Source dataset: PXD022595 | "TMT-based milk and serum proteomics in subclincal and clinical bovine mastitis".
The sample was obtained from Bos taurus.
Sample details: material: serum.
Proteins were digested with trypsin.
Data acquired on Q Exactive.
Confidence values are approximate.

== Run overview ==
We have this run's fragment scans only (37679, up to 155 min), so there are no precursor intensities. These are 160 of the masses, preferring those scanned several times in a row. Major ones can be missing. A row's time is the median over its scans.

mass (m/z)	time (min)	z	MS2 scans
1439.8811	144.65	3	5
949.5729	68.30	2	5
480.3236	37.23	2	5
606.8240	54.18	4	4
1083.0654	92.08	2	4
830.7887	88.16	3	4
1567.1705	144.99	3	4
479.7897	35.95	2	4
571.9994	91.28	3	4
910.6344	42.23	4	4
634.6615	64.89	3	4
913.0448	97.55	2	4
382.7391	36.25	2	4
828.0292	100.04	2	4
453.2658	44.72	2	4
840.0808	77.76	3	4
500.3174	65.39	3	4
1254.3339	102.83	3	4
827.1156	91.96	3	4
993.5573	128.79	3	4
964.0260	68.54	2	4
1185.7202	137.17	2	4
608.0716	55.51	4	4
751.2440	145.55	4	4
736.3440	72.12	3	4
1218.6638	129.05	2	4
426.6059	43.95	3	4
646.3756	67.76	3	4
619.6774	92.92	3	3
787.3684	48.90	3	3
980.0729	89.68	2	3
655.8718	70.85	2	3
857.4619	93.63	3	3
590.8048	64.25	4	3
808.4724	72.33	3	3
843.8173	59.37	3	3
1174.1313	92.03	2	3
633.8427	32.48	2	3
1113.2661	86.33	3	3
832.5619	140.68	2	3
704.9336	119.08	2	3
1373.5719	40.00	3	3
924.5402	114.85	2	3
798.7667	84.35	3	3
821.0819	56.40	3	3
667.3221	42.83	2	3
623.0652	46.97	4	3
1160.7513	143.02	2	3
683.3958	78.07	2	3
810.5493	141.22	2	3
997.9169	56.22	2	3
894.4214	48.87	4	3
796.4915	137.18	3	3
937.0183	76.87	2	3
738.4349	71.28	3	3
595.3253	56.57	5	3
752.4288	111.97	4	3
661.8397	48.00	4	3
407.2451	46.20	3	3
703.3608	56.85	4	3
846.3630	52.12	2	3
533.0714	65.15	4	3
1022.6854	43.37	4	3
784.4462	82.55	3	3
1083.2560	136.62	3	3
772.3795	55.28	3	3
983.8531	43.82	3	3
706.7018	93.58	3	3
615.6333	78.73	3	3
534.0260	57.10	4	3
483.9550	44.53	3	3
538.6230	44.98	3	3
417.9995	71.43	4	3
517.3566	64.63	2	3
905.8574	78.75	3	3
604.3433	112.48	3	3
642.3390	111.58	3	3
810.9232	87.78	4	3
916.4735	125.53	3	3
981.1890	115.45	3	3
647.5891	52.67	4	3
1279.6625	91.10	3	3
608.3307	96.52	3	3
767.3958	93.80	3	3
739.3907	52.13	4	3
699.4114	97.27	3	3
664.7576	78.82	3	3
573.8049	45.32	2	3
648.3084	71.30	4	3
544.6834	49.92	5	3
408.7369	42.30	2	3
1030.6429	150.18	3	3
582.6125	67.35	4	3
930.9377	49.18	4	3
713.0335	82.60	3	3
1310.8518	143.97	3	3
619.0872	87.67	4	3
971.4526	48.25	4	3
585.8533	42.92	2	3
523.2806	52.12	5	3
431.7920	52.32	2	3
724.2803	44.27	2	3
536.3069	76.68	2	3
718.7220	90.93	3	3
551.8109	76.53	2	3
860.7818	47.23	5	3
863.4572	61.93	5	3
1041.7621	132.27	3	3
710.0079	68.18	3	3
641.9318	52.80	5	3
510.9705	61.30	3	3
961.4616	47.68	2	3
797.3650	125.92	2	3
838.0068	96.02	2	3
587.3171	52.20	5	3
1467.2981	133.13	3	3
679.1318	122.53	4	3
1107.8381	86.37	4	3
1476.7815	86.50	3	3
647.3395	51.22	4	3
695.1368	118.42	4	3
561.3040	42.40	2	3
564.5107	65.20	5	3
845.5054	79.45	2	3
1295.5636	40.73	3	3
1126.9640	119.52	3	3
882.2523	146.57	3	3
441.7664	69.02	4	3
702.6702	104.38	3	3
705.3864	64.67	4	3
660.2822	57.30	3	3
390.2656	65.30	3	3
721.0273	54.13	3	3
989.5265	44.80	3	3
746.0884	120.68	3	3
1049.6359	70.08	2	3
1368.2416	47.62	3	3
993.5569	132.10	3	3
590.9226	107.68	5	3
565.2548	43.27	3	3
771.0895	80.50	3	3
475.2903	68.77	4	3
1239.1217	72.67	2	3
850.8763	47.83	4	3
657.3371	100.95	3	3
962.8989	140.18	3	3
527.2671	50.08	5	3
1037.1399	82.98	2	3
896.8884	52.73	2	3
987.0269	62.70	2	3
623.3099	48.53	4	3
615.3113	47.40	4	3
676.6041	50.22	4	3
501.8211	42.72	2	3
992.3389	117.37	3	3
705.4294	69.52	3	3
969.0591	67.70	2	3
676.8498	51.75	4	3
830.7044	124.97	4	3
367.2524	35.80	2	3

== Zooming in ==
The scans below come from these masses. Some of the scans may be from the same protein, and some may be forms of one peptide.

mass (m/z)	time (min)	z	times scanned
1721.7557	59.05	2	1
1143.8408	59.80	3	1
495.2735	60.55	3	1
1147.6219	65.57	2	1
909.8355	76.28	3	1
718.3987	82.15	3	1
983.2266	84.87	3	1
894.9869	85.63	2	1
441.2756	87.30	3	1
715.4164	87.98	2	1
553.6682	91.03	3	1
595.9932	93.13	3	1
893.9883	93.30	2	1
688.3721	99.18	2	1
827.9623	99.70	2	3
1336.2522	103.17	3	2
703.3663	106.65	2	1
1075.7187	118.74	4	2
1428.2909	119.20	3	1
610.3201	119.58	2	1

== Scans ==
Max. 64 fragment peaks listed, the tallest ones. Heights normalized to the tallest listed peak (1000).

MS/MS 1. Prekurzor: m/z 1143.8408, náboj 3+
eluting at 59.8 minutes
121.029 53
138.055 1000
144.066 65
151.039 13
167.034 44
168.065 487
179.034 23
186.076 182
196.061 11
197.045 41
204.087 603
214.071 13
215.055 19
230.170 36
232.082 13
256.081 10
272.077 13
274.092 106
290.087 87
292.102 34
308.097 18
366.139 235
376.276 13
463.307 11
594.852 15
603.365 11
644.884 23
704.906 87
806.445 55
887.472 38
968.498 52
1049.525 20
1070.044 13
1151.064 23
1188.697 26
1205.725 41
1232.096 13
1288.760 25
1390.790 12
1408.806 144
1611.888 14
Fragment annotation: {"y1": 376.28, "y2": 463.31, "HexNAc fragment oxonium": 138.06, "HexNAc fragment oxonium": 144.07, "HexNAc-2H2O oxonium": 168.07, "HexNAc-H2O oxonium": 186.08, "HexNAc oxonium": 204.09, "HexHexNAc oxonium": 366.14, "Y0++": 603.37, "Y1++": 704.91, "Y2++": 806.45, "Y3++": 887.47, "Y4++": 968.50, "Y5++": 1049.53, "Y0": 1205.73, "Y1": 1408.81, "Y2": 1611.89, "whole tag": 230.17}
Interpretation: (+229.16)-QNGTLSK(+229.16) with an N-glycan of about 2223 Da, composition not settled, taking the precursor as the M+1 isotope peak, probability 90%

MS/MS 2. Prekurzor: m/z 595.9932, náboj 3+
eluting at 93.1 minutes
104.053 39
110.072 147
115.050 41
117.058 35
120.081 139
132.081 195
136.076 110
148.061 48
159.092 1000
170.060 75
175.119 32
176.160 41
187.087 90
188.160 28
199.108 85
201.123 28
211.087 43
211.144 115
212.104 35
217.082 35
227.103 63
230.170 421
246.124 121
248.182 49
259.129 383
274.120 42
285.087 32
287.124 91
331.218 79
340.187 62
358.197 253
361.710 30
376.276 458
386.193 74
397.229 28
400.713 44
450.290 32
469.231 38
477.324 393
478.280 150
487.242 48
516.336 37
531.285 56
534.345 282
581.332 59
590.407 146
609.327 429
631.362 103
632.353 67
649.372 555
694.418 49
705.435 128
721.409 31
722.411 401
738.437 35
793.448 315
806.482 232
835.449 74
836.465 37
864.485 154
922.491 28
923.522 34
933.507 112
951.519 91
Fragment annotation: {"y1": 376.28, "y2": 477.32, "y3": 534.35, "y4": 649.37, "y5": 835.45, "y6": 922.49, "b1": 331.22, "b3": 609.33, "b4": 722.41, "b5": 793.45, "b6": 864.49, "b7": 951.52, "y3-H2O": 516.34, "y4-H2O": 631.36, "b7-H2O": 933.51, "a2": 450.29, "a3": 581.33, "a4": 694.42, "a7": 923.52, "int SW-CO": 246.12, "int SW": 274.12, "M immonium": 104.05, "F immonium": 120.08, "W immonium": 159.09, "whole tag": 230.17}
Interpretation: (+229.16)-TFMLAASWN(+0.98)GTK(+229.16), probability 99%

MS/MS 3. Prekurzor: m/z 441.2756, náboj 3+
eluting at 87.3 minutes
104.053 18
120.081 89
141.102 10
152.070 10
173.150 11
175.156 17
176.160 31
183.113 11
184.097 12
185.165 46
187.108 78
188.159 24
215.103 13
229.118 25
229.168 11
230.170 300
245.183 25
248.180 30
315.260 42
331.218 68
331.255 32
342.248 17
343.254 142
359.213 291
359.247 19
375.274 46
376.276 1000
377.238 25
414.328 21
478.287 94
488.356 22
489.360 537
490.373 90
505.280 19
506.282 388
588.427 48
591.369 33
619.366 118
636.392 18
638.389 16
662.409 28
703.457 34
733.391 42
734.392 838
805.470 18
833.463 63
Fragment annotation: {"y1": 376.28, "y2": 489.36, "y2++": 245.18, "y3": 588.43, "y4": 703.46, "b1": 359.21, "b2": 506.28, "b3": 619.37, "b4": 734.39, "b5": 833.46, "y1-NH3": 359.25, "a1": 331.22, "a2": 478.29, "a3": 591.37, "a5": 805.47, "int DV-CO": 187.11, "int DV": 215.10, "int LD": 229.12, "F immonium": 120.08, "whole tag": 230.17}
Interpretation: (+229.16)-EFLDVIK(+229.16), probability 99%

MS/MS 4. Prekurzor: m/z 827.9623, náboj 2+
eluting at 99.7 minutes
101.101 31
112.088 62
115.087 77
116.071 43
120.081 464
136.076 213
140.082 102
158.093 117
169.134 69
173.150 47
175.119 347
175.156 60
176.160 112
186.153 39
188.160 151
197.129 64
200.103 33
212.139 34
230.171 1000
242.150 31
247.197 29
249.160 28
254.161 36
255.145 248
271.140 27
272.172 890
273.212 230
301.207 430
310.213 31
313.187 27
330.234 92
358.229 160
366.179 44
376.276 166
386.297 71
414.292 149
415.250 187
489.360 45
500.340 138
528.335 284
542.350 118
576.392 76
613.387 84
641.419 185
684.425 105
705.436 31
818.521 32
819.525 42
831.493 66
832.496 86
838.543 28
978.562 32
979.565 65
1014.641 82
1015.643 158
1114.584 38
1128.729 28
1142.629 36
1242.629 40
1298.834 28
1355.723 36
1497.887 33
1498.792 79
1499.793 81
Fragment annotation: {"y1": 175.12, "y2": 272.17, "b1": 301.21, "b2": 414.29, "b3": 542.35, "b4": 613.39, "b5": 684.43, "b6": 831.49, "b7": 978.56, "y1-NH3": 158.09, "y2-H2O": 254.16, "y2-NH3": 255.15, "a1": 273.21, "a2": 386.30, "int QA": 200.10, "int IQ": 242.15, "int QAA": 271.14, "int IQA": 313.19, "int AFF": 366.18, "R-NH3 immonium": 112.09, "F immonium": 120.08, "Y immonium": 136.08, "whole tag": 230.17}
Interpretation: (+229.16)-AIQAAFFYLEPR, probability 99%
Another precursor seems to contribute: (+229.16)-QGLLPVLESLK(+229.16), 2+, precursor 828.03. Ions: y1 376.28, b2 415.25, y2 489.36, b3 528.34, y3 576.39, b4 641.42, y4 705.44, y5 818.52, y7 1014.64

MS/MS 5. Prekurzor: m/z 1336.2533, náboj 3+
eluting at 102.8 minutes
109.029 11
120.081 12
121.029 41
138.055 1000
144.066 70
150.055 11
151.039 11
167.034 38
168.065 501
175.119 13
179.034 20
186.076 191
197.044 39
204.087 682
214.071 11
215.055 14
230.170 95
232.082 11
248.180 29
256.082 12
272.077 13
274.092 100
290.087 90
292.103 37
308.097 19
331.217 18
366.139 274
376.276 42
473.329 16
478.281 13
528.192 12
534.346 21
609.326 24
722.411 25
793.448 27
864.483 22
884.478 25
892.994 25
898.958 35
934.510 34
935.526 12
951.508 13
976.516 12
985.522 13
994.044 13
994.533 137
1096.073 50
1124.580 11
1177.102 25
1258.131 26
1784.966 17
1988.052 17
Fragment annotation: {"y1": 376.28, "y3": 534.35, "b1": 331.22, "b2": 478.28, "b3": 609.33, "b4": 722.41, "b5": 793.45, "b6": 864.48, "b7": 951.51, "HexNAc fragment oxonium": 138.06, "HexNAc fragment oxonium": 144.07, "HexNAc-2H2O oxonium": 168.07, "HexNAc-H2O oxonium": 186.08, "HexNAc oxonium": 204.09, "NeuAc-H2O oxonium": 274.09, "NeuGc-H2O oxonium": 290.09, "NeuAc oxonium": 292.10, "NeuGc oxonium": 308.10, "HexHexNAc oxonium": 366.14, "Hex2HexNAc oxonium": 528.19, "Y0++": 892.99, "Y1++": 994.53, "Y2++": 1096.07, "Y3++": 1177.10, "Y4++": 1258.13, "Y0": 1784.97, "Y1": 1988.05, "F immonium": 120.08, "whole tag": 230.17}
Interpretation: (+229.16)-TFMLAASWN(+2220.77)GTK(+229.16) picked at isotope +1, probability 90%

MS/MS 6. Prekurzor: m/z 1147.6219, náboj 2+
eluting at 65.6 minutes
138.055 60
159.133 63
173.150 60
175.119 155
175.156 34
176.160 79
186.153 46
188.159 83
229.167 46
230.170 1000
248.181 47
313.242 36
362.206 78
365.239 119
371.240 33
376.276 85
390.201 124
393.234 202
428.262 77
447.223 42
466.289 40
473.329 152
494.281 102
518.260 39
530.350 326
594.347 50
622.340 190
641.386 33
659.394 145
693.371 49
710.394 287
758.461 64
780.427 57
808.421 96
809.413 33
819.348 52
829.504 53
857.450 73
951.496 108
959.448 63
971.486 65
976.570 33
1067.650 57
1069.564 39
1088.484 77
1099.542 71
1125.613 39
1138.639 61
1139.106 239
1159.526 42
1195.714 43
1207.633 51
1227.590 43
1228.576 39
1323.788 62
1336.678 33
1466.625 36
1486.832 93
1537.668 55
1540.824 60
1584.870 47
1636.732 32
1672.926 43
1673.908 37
Fragment annotation: {"y1": 175.12, "y3": 371.24, "y4": 428.26, "y7": 710.39, "y8": 1067.65, "y9": 1195.71, "y11": 1486.83, "y12": 1672.93, "b1": 393.23, "b2": 494.28, "b3": 622.34, "b4": 808.42, "b5": 971.49, "b6": 1099.54, "b7": 1227.59, "b8": 1584.87, "y7-NH3": 693.37, "a1": 365.24, "a2": 466.29, "a3": 594.35, "a4": 780.43, "parent-NH3++": 1139.11, "whole tag": 230.17}
Interpretation: (+229.16)-YTQWYQQK(+229.16)PGQGPVR, probability 99%

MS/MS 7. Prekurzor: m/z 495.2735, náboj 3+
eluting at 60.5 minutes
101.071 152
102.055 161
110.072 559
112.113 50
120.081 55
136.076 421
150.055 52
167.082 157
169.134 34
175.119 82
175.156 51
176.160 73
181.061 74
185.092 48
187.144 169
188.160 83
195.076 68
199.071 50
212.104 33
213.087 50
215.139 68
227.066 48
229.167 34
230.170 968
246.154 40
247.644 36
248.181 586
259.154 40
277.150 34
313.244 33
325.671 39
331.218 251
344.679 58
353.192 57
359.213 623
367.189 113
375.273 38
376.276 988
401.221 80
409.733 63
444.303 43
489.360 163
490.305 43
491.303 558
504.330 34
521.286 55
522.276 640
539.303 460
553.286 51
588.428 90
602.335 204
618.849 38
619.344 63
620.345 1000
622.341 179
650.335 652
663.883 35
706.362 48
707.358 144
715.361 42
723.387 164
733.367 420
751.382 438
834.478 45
Fragment annotation: {"y1": 376.28, "y2": 491.30, "y2++": 246.15, "y3": 620.35, "y5": 834.48, "b1": 359.21, "b2": 522.28, "b3": 650.34, "b4": 751.38, "y3-H2O": 602.34, "b4-H2O": 733.37, "a1": 331.22, "a3": 622.34, "a4": 723.39, "int TI-CO": 187.14, "int TI": 215.14, "Q immonium": 101.07, "E immonium": 102.06, "Y immonium": 136.08, "whole tag": 230.17}
Interpretation: (+229.16)-EYQTIEDK(+229.16), probability 99%

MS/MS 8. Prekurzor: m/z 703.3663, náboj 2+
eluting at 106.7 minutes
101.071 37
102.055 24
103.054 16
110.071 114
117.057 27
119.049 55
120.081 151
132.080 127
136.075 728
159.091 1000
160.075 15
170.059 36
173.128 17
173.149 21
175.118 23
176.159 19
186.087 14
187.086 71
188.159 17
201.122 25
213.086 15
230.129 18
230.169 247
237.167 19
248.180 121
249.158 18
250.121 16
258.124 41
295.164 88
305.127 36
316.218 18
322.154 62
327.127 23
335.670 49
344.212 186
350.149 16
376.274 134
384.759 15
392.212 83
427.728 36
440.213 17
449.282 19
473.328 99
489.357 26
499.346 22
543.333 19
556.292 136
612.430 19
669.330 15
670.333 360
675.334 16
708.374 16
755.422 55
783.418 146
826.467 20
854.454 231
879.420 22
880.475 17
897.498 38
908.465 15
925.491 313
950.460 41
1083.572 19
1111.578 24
Fragment annotation: {"y2": 295.16, "b1": 344.21, "b3": 556.29, "b4": 670.33, "b5": 783.42, "b6": 854.45, "b7": 925.49, "b8": 1111.58, "b7-NH3": 908.47, "a1": 316.22, "a5": 755.42, "a7": 897.50, "a8": 1083.57, "int PD": 213.09, "int AW-CO": 230.13, "int AW": 258.12, "int WY-CO": 322.15, "int PDN": 327.13, "int WY": 350.15, "int PDNI": 440.21, "Y immonium": 136.08, "W immonium": 159.09, "whole tag": 230.17}
Interpretation: (+229.16)-NPDNIAAWYL, probability 99%

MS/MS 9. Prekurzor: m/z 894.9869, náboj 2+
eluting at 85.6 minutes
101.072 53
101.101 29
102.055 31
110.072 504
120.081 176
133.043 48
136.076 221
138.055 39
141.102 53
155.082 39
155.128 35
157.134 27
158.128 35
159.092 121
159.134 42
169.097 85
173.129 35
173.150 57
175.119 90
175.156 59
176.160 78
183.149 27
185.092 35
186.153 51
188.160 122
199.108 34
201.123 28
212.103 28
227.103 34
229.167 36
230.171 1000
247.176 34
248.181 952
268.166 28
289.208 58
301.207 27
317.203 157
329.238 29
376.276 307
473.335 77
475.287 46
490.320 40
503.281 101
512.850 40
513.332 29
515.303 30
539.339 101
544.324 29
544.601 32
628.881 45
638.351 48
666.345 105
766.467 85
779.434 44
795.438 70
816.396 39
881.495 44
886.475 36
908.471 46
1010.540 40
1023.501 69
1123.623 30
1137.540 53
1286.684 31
Fragment annotation: {"y1": 376.28, "y2": 539.34, "y4": 766.47, "y5": 881.50, "y6": 1010.54, "y7": 1123.62, "y8": 1286.68, "b1": 317.20, "b2": 503.28, "b3": 666.35, "b4": 779.43, "b5": 908.47, "b6": 1023.50, "b7": 1137.54, "a1": 289.21, "a2": 475.29, "a3": 638.35, "parent-NH3++": 886.48, "E immonium": 102.06, "Y immonium": 136.08, "W immonium": 159.09, "whole tag": 230.17}
Interpretation: (+229.16)-SWYIEDNIYK(+229.16), probability 99%

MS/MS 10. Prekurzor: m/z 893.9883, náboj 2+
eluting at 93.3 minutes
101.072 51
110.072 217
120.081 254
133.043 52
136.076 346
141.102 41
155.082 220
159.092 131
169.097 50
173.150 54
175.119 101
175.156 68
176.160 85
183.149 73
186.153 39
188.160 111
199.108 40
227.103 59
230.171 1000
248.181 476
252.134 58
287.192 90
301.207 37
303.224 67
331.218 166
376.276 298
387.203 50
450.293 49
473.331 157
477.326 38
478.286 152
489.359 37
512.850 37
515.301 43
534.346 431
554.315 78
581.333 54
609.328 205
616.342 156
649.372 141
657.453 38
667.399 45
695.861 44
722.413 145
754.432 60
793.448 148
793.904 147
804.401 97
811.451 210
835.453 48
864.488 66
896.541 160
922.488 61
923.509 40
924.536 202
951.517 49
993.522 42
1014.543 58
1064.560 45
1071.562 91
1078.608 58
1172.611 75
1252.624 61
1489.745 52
Fragment annotation: {"y1": 376.28, "y2": 477.33, "y3": 534.35, "y4": 649.37, "y5": 835.45, "y6": 922.49, "y7": 993.52, "y8": 1064.56, "b1": 331.22, "b2": 478.29, "b3": 609.33, "b4": 722.41, "b5": 793.45, "b6": 864.49, "b7": 951.52, "b9": 1252.62, "a1": 303.22, "a2": 450.29, "a3": 581.33, "F immonium": 120.08, "W immonium": 159.09, "whole tag": 230.17}
Interpretation: (+229.16)-TFMLAASWN(+0.98)GTK(+229.16) picked at isotope +1, probability 90%

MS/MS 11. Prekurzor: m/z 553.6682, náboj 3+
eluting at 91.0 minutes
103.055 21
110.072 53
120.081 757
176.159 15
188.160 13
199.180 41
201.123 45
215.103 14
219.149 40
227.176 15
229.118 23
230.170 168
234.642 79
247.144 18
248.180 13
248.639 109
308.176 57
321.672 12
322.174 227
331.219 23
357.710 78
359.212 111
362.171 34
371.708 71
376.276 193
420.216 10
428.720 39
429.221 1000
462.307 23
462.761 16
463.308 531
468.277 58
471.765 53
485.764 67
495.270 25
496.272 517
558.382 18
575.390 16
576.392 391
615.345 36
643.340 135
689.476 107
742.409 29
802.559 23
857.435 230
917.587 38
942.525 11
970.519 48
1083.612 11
Fragment annotation: {"y1": 376.28, "y2": 463.31, "y3": 576.39, "y4": 689.48, "y5": 802.56, "y6": 917.59, "b1": 359.21, "b2": 496.27, "b2++": 248.64, "b3": 643.34, "b3++": 322.17, "b4": 742.41, "b4++": 371.71, "b5": 857.44, "b5++": 429.22, "b6": 970.52, "b6++": 485.76, "b7": 1083.61, "y3-H2O": 558.38, "b5-H2O++": 420.22, "a1": 331.22, "a2": 468.28, "a3": 615.35, "a6": 942.53, "int LL-CO": 199.18, "int LS": 201.12, "int VD": 215.10, "int FV-CO": 219.15, "int LL": 227.18, "int DL": 229.12, "int FV": 247.14, "int FVD": 362.17, "H immonium": 110.07, "F immonium": 120.08, "whole tag": 230.17}
Interpretation: (+229.16)-EHFVDLLLSK(+229.16), probability 99%

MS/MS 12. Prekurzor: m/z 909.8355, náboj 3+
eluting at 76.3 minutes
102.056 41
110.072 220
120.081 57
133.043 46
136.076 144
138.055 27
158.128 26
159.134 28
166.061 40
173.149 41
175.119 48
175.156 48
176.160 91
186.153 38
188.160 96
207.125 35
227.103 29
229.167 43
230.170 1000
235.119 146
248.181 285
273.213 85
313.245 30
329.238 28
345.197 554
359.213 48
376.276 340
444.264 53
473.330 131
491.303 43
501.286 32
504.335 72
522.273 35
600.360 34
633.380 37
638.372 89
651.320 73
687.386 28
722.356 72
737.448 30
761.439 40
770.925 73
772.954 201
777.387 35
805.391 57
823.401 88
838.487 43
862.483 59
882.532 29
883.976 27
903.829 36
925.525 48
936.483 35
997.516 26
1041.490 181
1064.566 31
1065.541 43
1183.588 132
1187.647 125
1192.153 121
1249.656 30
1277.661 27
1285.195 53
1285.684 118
Fragment annotation: {"y1": 376.28, "y2": 504.34, "y3": 633.38, "y4": 761.44, "y5": 862.48, "y8": 1187.65, "y9++": 772.95, "y14++": 1064.57, "y17++": 1192.15, "b1": 345.20, "b2": 444.26, "b3": 501.29, "b4": 600.36, "b5": 687.39, "b7": 997.52, "b9": 1183.59, "b10++": 770.93, "b12++": 883.98, "parent-H2O+++": 903.83, "E immonium": 102.06, "F immonium": 120.08, "Y immonium": 136.08, "whole tag": 230.17}
Interpretation: (+229.16)-N(+0.98)VGVSFYADK(+229.16)PEVTQEQK(+229.16), probability 99%

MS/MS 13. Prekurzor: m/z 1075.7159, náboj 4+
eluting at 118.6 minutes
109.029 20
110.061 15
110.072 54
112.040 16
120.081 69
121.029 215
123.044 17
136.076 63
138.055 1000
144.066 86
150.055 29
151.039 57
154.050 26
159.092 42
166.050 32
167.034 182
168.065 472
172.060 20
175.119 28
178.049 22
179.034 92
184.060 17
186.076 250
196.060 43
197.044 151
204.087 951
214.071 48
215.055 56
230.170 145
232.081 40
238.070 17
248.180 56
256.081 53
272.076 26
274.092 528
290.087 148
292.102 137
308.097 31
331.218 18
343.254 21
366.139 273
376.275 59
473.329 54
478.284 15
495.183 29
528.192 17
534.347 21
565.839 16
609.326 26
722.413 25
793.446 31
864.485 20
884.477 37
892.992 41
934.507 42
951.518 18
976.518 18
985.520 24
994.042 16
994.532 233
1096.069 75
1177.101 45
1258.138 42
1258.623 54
Fragment annotation: {"y1": 376.28, "y3": 534.35, "b1": 331.22, "b2": 478.28, "b3": 609.33, "b4": 722.41, "b5": 793.45, "b6": 864.49, "b7": 951.52, "HexNAc fragment oxonium": 138.06, "HexNAc fragment oxonium": 144.07, "HexNAc-2H2O oxonium": 168.07, "HexNAc-H2O oxonium": 186.08, "HexNAc oxonium": 204.09, "HexHexNAc oxonium": 366.14, "Hex2HexNAc oxonium": 528.19, "Y0++": 892.99, "Y1++": 994.53, "Y2++": 1096.07, "Y3++": 1177.10, "F immonium": 120.08, "W immonium": 159.09, "whole tag": 230.17}
Interpretation: (+229.16)-TFMLAASWNGTK(+229.16) plus an N-glycan near 2515 Da; its composition is open, probability 90%

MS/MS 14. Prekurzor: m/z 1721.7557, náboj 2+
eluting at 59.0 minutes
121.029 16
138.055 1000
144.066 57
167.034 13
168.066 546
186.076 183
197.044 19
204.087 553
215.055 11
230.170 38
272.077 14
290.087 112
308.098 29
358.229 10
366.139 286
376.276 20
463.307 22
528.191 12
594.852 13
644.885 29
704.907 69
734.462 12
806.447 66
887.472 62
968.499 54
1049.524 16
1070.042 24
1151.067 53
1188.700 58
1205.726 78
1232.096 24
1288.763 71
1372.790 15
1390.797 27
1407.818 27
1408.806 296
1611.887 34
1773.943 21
Fragment annotation: {"y1": 376.28, "y2": 463.31, "y5": 734.46, "b1": 358.23, "HexNAc fragment oxonium": 138.06, "HexNAc fragment oxonium": 144.07, "HexNAc-2H2O oxonium": 168.07, "HexNAc-H2O oxonium": 186.08, "HexNAc oxonium": 204.09, "NeuGc-H2O oxonium": 290.09, "NeuGc oxonium": 308.10, "HexHexNAc oxonium": 366.14, "Hex2HexNAc oxonium": 528.19, "Y1++": 704.91, "Y2++": 806.45, "Y3++": 887.47, "Y4++": 968.50, "Y5++": 1049.52, "Y0": 1205.73, "Y1": 1408.81, "Y2": 1611.89, "Y3": 1773.94, "whole tag": 230.17}
Interpretation: (+229.16)-QN(+2236.76)GTLSK(+229.16), probability 90%

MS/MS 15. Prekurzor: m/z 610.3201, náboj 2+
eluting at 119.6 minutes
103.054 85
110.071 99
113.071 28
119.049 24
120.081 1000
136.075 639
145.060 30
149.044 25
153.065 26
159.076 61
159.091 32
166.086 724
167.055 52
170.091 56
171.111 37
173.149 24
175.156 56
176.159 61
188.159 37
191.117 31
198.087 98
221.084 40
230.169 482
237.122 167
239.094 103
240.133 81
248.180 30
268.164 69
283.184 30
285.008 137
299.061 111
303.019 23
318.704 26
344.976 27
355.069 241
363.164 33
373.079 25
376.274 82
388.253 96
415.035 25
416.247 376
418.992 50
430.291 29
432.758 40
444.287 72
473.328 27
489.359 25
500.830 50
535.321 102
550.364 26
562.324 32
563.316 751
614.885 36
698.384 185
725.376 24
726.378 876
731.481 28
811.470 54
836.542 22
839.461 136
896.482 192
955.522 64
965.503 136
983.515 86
Fragment annotation: {"y1": 166.09, "y2": 237.12, "b1": 416.25, "b2": 563.32, "b3": 726.38, "b4": 839.46, "b5": 896.48, "b6": 983.52, "y4-H2O": 363.16, "b6-H2O": 965.50, "a1": 388.25, "a2": 535.32, "a3": 698.38, "a4": 811.47, "a6": 955.52, "int GS": 145.06, "int SA": 159.08, "int IG": 171.11, "F immonium": 120.08, "Y immonium": 136.08, "W immonium": 159.09, "whole tag": 230.17}
Interpretation: (+229.16)-WFYIGSAF, probability 99%

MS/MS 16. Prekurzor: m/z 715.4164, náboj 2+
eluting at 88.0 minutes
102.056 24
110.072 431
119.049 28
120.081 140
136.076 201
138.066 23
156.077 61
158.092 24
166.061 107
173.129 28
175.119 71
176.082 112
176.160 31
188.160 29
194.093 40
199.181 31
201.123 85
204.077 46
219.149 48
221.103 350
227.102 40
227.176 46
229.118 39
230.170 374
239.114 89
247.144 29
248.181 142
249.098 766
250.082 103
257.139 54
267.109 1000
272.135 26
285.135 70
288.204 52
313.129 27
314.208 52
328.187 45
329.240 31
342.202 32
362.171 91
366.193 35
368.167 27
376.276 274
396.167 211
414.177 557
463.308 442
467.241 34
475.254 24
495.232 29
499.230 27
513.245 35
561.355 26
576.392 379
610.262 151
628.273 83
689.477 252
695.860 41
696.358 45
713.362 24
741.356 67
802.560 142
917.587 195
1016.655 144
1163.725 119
Compared with scan 11, this peptide measures about 229.16 Da lighter. Shared peaks include that scan's y1, y2, y3, y4, y5 and y6. Shifted by that mass: that scan's b2 to 267.11, b3 to 414.18, b4 to 513.25, b5 to 628.27, b6 to 741.36.
Fragment annotation: {"y1": 376.28, "y2": 463.31, "y3": 576.39, "y4": 689.48, "y5": 802.56, "y6": 917.59, "y7": 1016.66, "y8": 1163.73, "b2": 267.11, "b3": 414.18, "b4": 513.25, "b5": 628.27, "b6": 741.36, "b2-H2O": 249.10, "b3-H2O": 396.17, "b4-H2O": 495.23, "b5-H2O": 610.26, "a1": 102.06, "a2": 239.11, "a6": 713.36, "int LS-CO": 173.13, "int LL-CO": 199.18, "int LS": 201.12, "int FV-CO": 219.15, "int LL": 227.18, "int DL": 229.12, "int FV": 247.14, "int HF-CO": 257.14, "int HF": 285.14, "int LLS": 314.21, "int VDL": 328.19, "int DLL": 342.20, "int FVD": 362.17, "int FVDL": 475.25, "int HFVD": 499.23, "H immonium": 110.07, "F immonium": 120.08, "whole tag": 230.17}
Interpretation: EHFVDLLLSK(+229.16), probability 99%

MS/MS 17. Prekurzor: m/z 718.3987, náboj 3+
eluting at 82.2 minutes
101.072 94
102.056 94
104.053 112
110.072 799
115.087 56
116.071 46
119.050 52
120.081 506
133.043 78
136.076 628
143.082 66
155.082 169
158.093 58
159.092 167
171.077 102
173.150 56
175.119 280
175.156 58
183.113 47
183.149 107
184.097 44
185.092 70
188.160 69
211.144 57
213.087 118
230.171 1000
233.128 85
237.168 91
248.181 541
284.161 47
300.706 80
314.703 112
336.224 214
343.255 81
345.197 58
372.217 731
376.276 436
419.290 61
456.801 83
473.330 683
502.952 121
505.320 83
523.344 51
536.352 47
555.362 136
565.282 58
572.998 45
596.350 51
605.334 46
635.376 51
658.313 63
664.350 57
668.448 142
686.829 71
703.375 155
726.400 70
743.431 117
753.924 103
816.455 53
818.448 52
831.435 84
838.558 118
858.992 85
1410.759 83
Fragment annotation: {"y1": 175.12, "y5": 555.36, "y6": 668.45, "y8": 838.56, "y14": 1410.76, "b3++": 314.70, "b4": 743.43, "b4++": 372.22, "b10++": 658.31, "b11++": 686.83, "y1-NH3": 158.09, "y12-NH3++": 605.33, "b4-NH3": 726.40, "E immonium": 102.06, "whole tag": 230.17}
Interpretation: (+229.16)-RLEDPSSEGDGILGPIIR, probability 90%

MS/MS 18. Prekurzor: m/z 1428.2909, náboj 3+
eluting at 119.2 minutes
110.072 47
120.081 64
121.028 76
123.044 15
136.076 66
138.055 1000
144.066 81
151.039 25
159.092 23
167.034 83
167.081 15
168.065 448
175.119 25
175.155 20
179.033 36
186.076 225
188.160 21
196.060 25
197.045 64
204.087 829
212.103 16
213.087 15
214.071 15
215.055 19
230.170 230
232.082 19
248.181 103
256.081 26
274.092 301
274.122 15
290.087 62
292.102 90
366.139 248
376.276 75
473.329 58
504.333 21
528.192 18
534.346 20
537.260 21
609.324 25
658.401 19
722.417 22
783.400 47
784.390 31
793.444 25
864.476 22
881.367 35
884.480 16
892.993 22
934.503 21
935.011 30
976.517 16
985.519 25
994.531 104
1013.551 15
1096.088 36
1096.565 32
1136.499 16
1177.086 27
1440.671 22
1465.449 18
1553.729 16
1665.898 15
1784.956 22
Fragment annotation: {"y1": 376.28, "y3": 534.35, "b3": 609.32, "b4": 722.42, "b5": 793.44, "b6": 864.48, "HexNAc fragment oxonium": 138.06, "HexNAc fragment oxonium": 144.07, "HexNAc-2H2O oxonium": 168.07, "HexNAc-H2O oxonium": 186.08, "HexNAc oxonium": 204.09, "NeuGc-H2O oxonium": 290.09, "HexHexNAc oxonium": 366.14, "Hex2HexNAc oxonium": 528.19, "Y0++": 892.99, "Y1++": 994.53, "Y2++": 1096.09, "Y3++": 1177.09, "Y0": 1784.96, "F immonium": 120.08, "W immonium": 159.09, "whole tag": 230.17}
Interpretation: (+229.16)-TFMLAASWNGTK(+229.16) with an N-glycan of about 2498 Da, composition not settled, probability 90%

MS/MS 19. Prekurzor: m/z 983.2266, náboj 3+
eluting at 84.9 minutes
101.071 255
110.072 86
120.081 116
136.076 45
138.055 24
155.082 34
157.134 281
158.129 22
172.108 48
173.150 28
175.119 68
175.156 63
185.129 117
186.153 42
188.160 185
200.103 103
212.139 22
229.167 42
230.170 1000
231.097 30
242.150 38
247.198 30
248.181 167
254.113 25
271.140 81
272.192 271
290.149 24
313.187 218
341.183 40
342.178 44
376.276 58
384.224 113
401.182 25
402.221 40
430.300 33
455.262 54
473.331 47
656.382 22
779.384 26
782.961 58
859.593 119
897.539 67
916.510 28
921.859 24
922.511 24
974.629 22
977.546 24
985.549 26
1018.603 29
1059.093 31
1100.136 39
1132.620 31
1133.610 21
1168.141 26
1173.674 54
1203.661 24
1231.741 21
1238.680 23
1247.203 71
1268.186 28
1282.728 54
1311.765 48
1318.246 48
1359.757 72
Fragment annotation: {"y1": 175.12, "y5": 859.59, "y5++": 430.30, "y6": 974.63, "y9": 1311.77, "y9++": 656.38, "y11++": 782.96, "y14++": 985.55, "y15++": 1059.09, "y16++": 1132.62, "y17++": 1168.14, "y18++": 1203.66, "parent-NH3+++": 977.55, "Q immonium": 101.07, "H immonium": 110.07, "F immonium": 120.08, "Y immonium": 136.08, "whole tag": 230.17}
Interpretation: (+229.16)-AIQAAFFYLEPRHAEDK(+229.16)LITR, probability 99%

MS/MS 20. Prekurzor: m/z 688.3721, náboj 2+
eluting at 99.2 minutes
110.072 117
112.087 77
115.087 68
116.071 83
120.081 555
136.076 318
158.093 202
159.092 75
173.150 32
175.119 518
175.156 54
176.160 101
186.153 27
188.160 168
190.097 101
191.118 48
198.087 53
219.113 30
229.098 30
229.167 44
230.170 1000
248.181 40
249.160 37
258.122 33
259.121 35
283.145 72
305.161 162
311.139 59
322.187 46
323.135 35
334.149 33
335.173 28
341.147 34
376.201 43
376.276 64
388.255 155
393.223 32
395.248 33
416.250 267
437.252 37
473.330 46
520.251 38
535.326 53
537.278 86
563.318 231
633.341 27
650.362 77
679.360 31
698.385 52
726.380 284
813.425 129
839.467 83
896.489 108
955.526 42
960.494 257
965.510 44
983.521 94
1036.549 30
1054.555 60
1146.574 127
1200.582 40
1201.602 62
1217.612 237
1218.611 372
Relative to scan 15, the neutral mass is about 156.10 Da heavier. The peaks in common include that scan's b1, b2, b3, b4, b5 and b6. Moved by the same mass: that scan's y1 to 322.19 (y2 here), y2 to 393.22 (y3 here).
Fragment annotation: {"y1": 175.12, "y2": 322.19, "y3": 393.22, "y5": 537.28, "y6": 650.36, "y7": 813.43, "y8": 960.49, "b1": 416.25, "b2": 563.32, "b3": 726.38, "b4": 839.47, "b5": 896.49, "b6": 983.52, "b7": 1054.56, "y1-NH3": 158.09, "y2-NH3": 305.16, "y3-NH3": 376.20, "y5-NH3": 520.25, "y6-NH3": 633.34, "b6-H2O": 965.51, "b7-H2O": 1036.55, "a1": 388.26, "a2": 535.33, "a3": 698.39, "a6": 955.53, "parent-H2O++": 679.36, "int AF-CO": 191.12, "int AF": 219.11, "int FY-CO": 283.15, "int FY": 311.14, "R-NH3 immonium": 112.09, "F immonium": 120.08, "Y immonium": 136.08, "W immonium": 159.09, "whole tag": 230.17}
Interpretation: (+229.16)-WFYIGSAFR, probability 99%

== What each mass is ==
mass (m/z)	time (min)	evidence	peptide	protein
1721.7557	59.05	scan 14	(+229.16)-QN(+2236.76)GTLSK(+229.16)	ORM1
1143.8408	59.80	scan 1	(+229.16)-QNGTLSK(+229.16) plus an N-glycan near 2223 Da; its composition is open, taking the precursor as the M+1 isotope peak	ORM1
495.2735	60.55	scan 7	(+229.16)-EYQTIEDK(+229.16)	ORM1
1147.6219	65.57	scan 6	(+229.16)-YTQWYQQK(+229.16)PGQGPVR	Ig-like domain-containing protein (A0AAA9SGJ8)
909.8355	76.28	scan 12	(+229.16)-N(+0.98)VGVSFYADK(+229.16)PEVTQEQK(+229.16)	ORM1
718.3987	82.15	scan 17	(+229.16)-RLEDPSSEGDGILGPIIR	F5
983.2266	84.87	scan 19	(+229.16)-AIQAAFFYLEPRHAEDK(+229.16)LITR	ORM1
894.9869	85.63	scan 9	(+229.16)-SWYIEDNIYK(+229.16)	F5
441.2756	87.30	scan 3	(+229.16)-EFLDVIK(+229.16)	ORM1
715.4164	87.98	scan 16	EHFVDLLLSK(+229.16)	ORM1
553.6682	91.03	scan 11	(+229.16)-EHFVDLLLSK(+229.16)	ORM1
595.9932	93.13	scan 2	(+229.16)-TFMLAASWN(+0.98)GTK(+229.16)	ORM1
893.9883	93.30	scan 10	(+229.16)-TFMLAASWN(+0.98)GTK(+229.16) picked at isotope +1	ORM1
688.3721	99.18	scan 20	(+229.16)-WFYIGSAFR	ORM1
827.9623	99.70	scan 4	(+229.16)-AIQAAFFYLEPR	ORM1
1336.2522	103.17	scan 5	(+229.16)-TFMLAASWN(+2220.77)GTK(+229.16) picked at isotope +1	ORM1
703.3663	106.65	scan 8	(+229.16)-NPDNIAAWYL	F5
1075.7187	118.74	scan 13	(+229.16)-TFMLAASWNGTK(+229.16) carrying about 2515 Da of N-glycan of unsettled composition	ORM1
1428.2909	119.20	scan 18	(+229.16)-TFMLAASWNGTK(+229.16) with an N-glycan of about 2498 Da, composition not settled	ORM1
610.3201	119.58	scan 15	(+229.16)-WFYIGSAF	ORM1

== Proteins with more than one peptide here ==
- Scans 1, 2, 3, 4, 5, 7, 10, 11, 12, 13, 14, 15, 16, 18, 19 and 20: 10 peptides of Alpha-1-acid glycoprotein (ORM1, Q3SZR3). These scans cover residues 44-52, 62-90, 103-109, 115-124, 128-157 and 159-165 of its 202 residues.
- Scans 8, 9 and 17: 3 peptides of Coagulation factor V (F5, Q28107). These scans cover residues 407-424, 555-564 and 1554-1563 of its 2211 residues.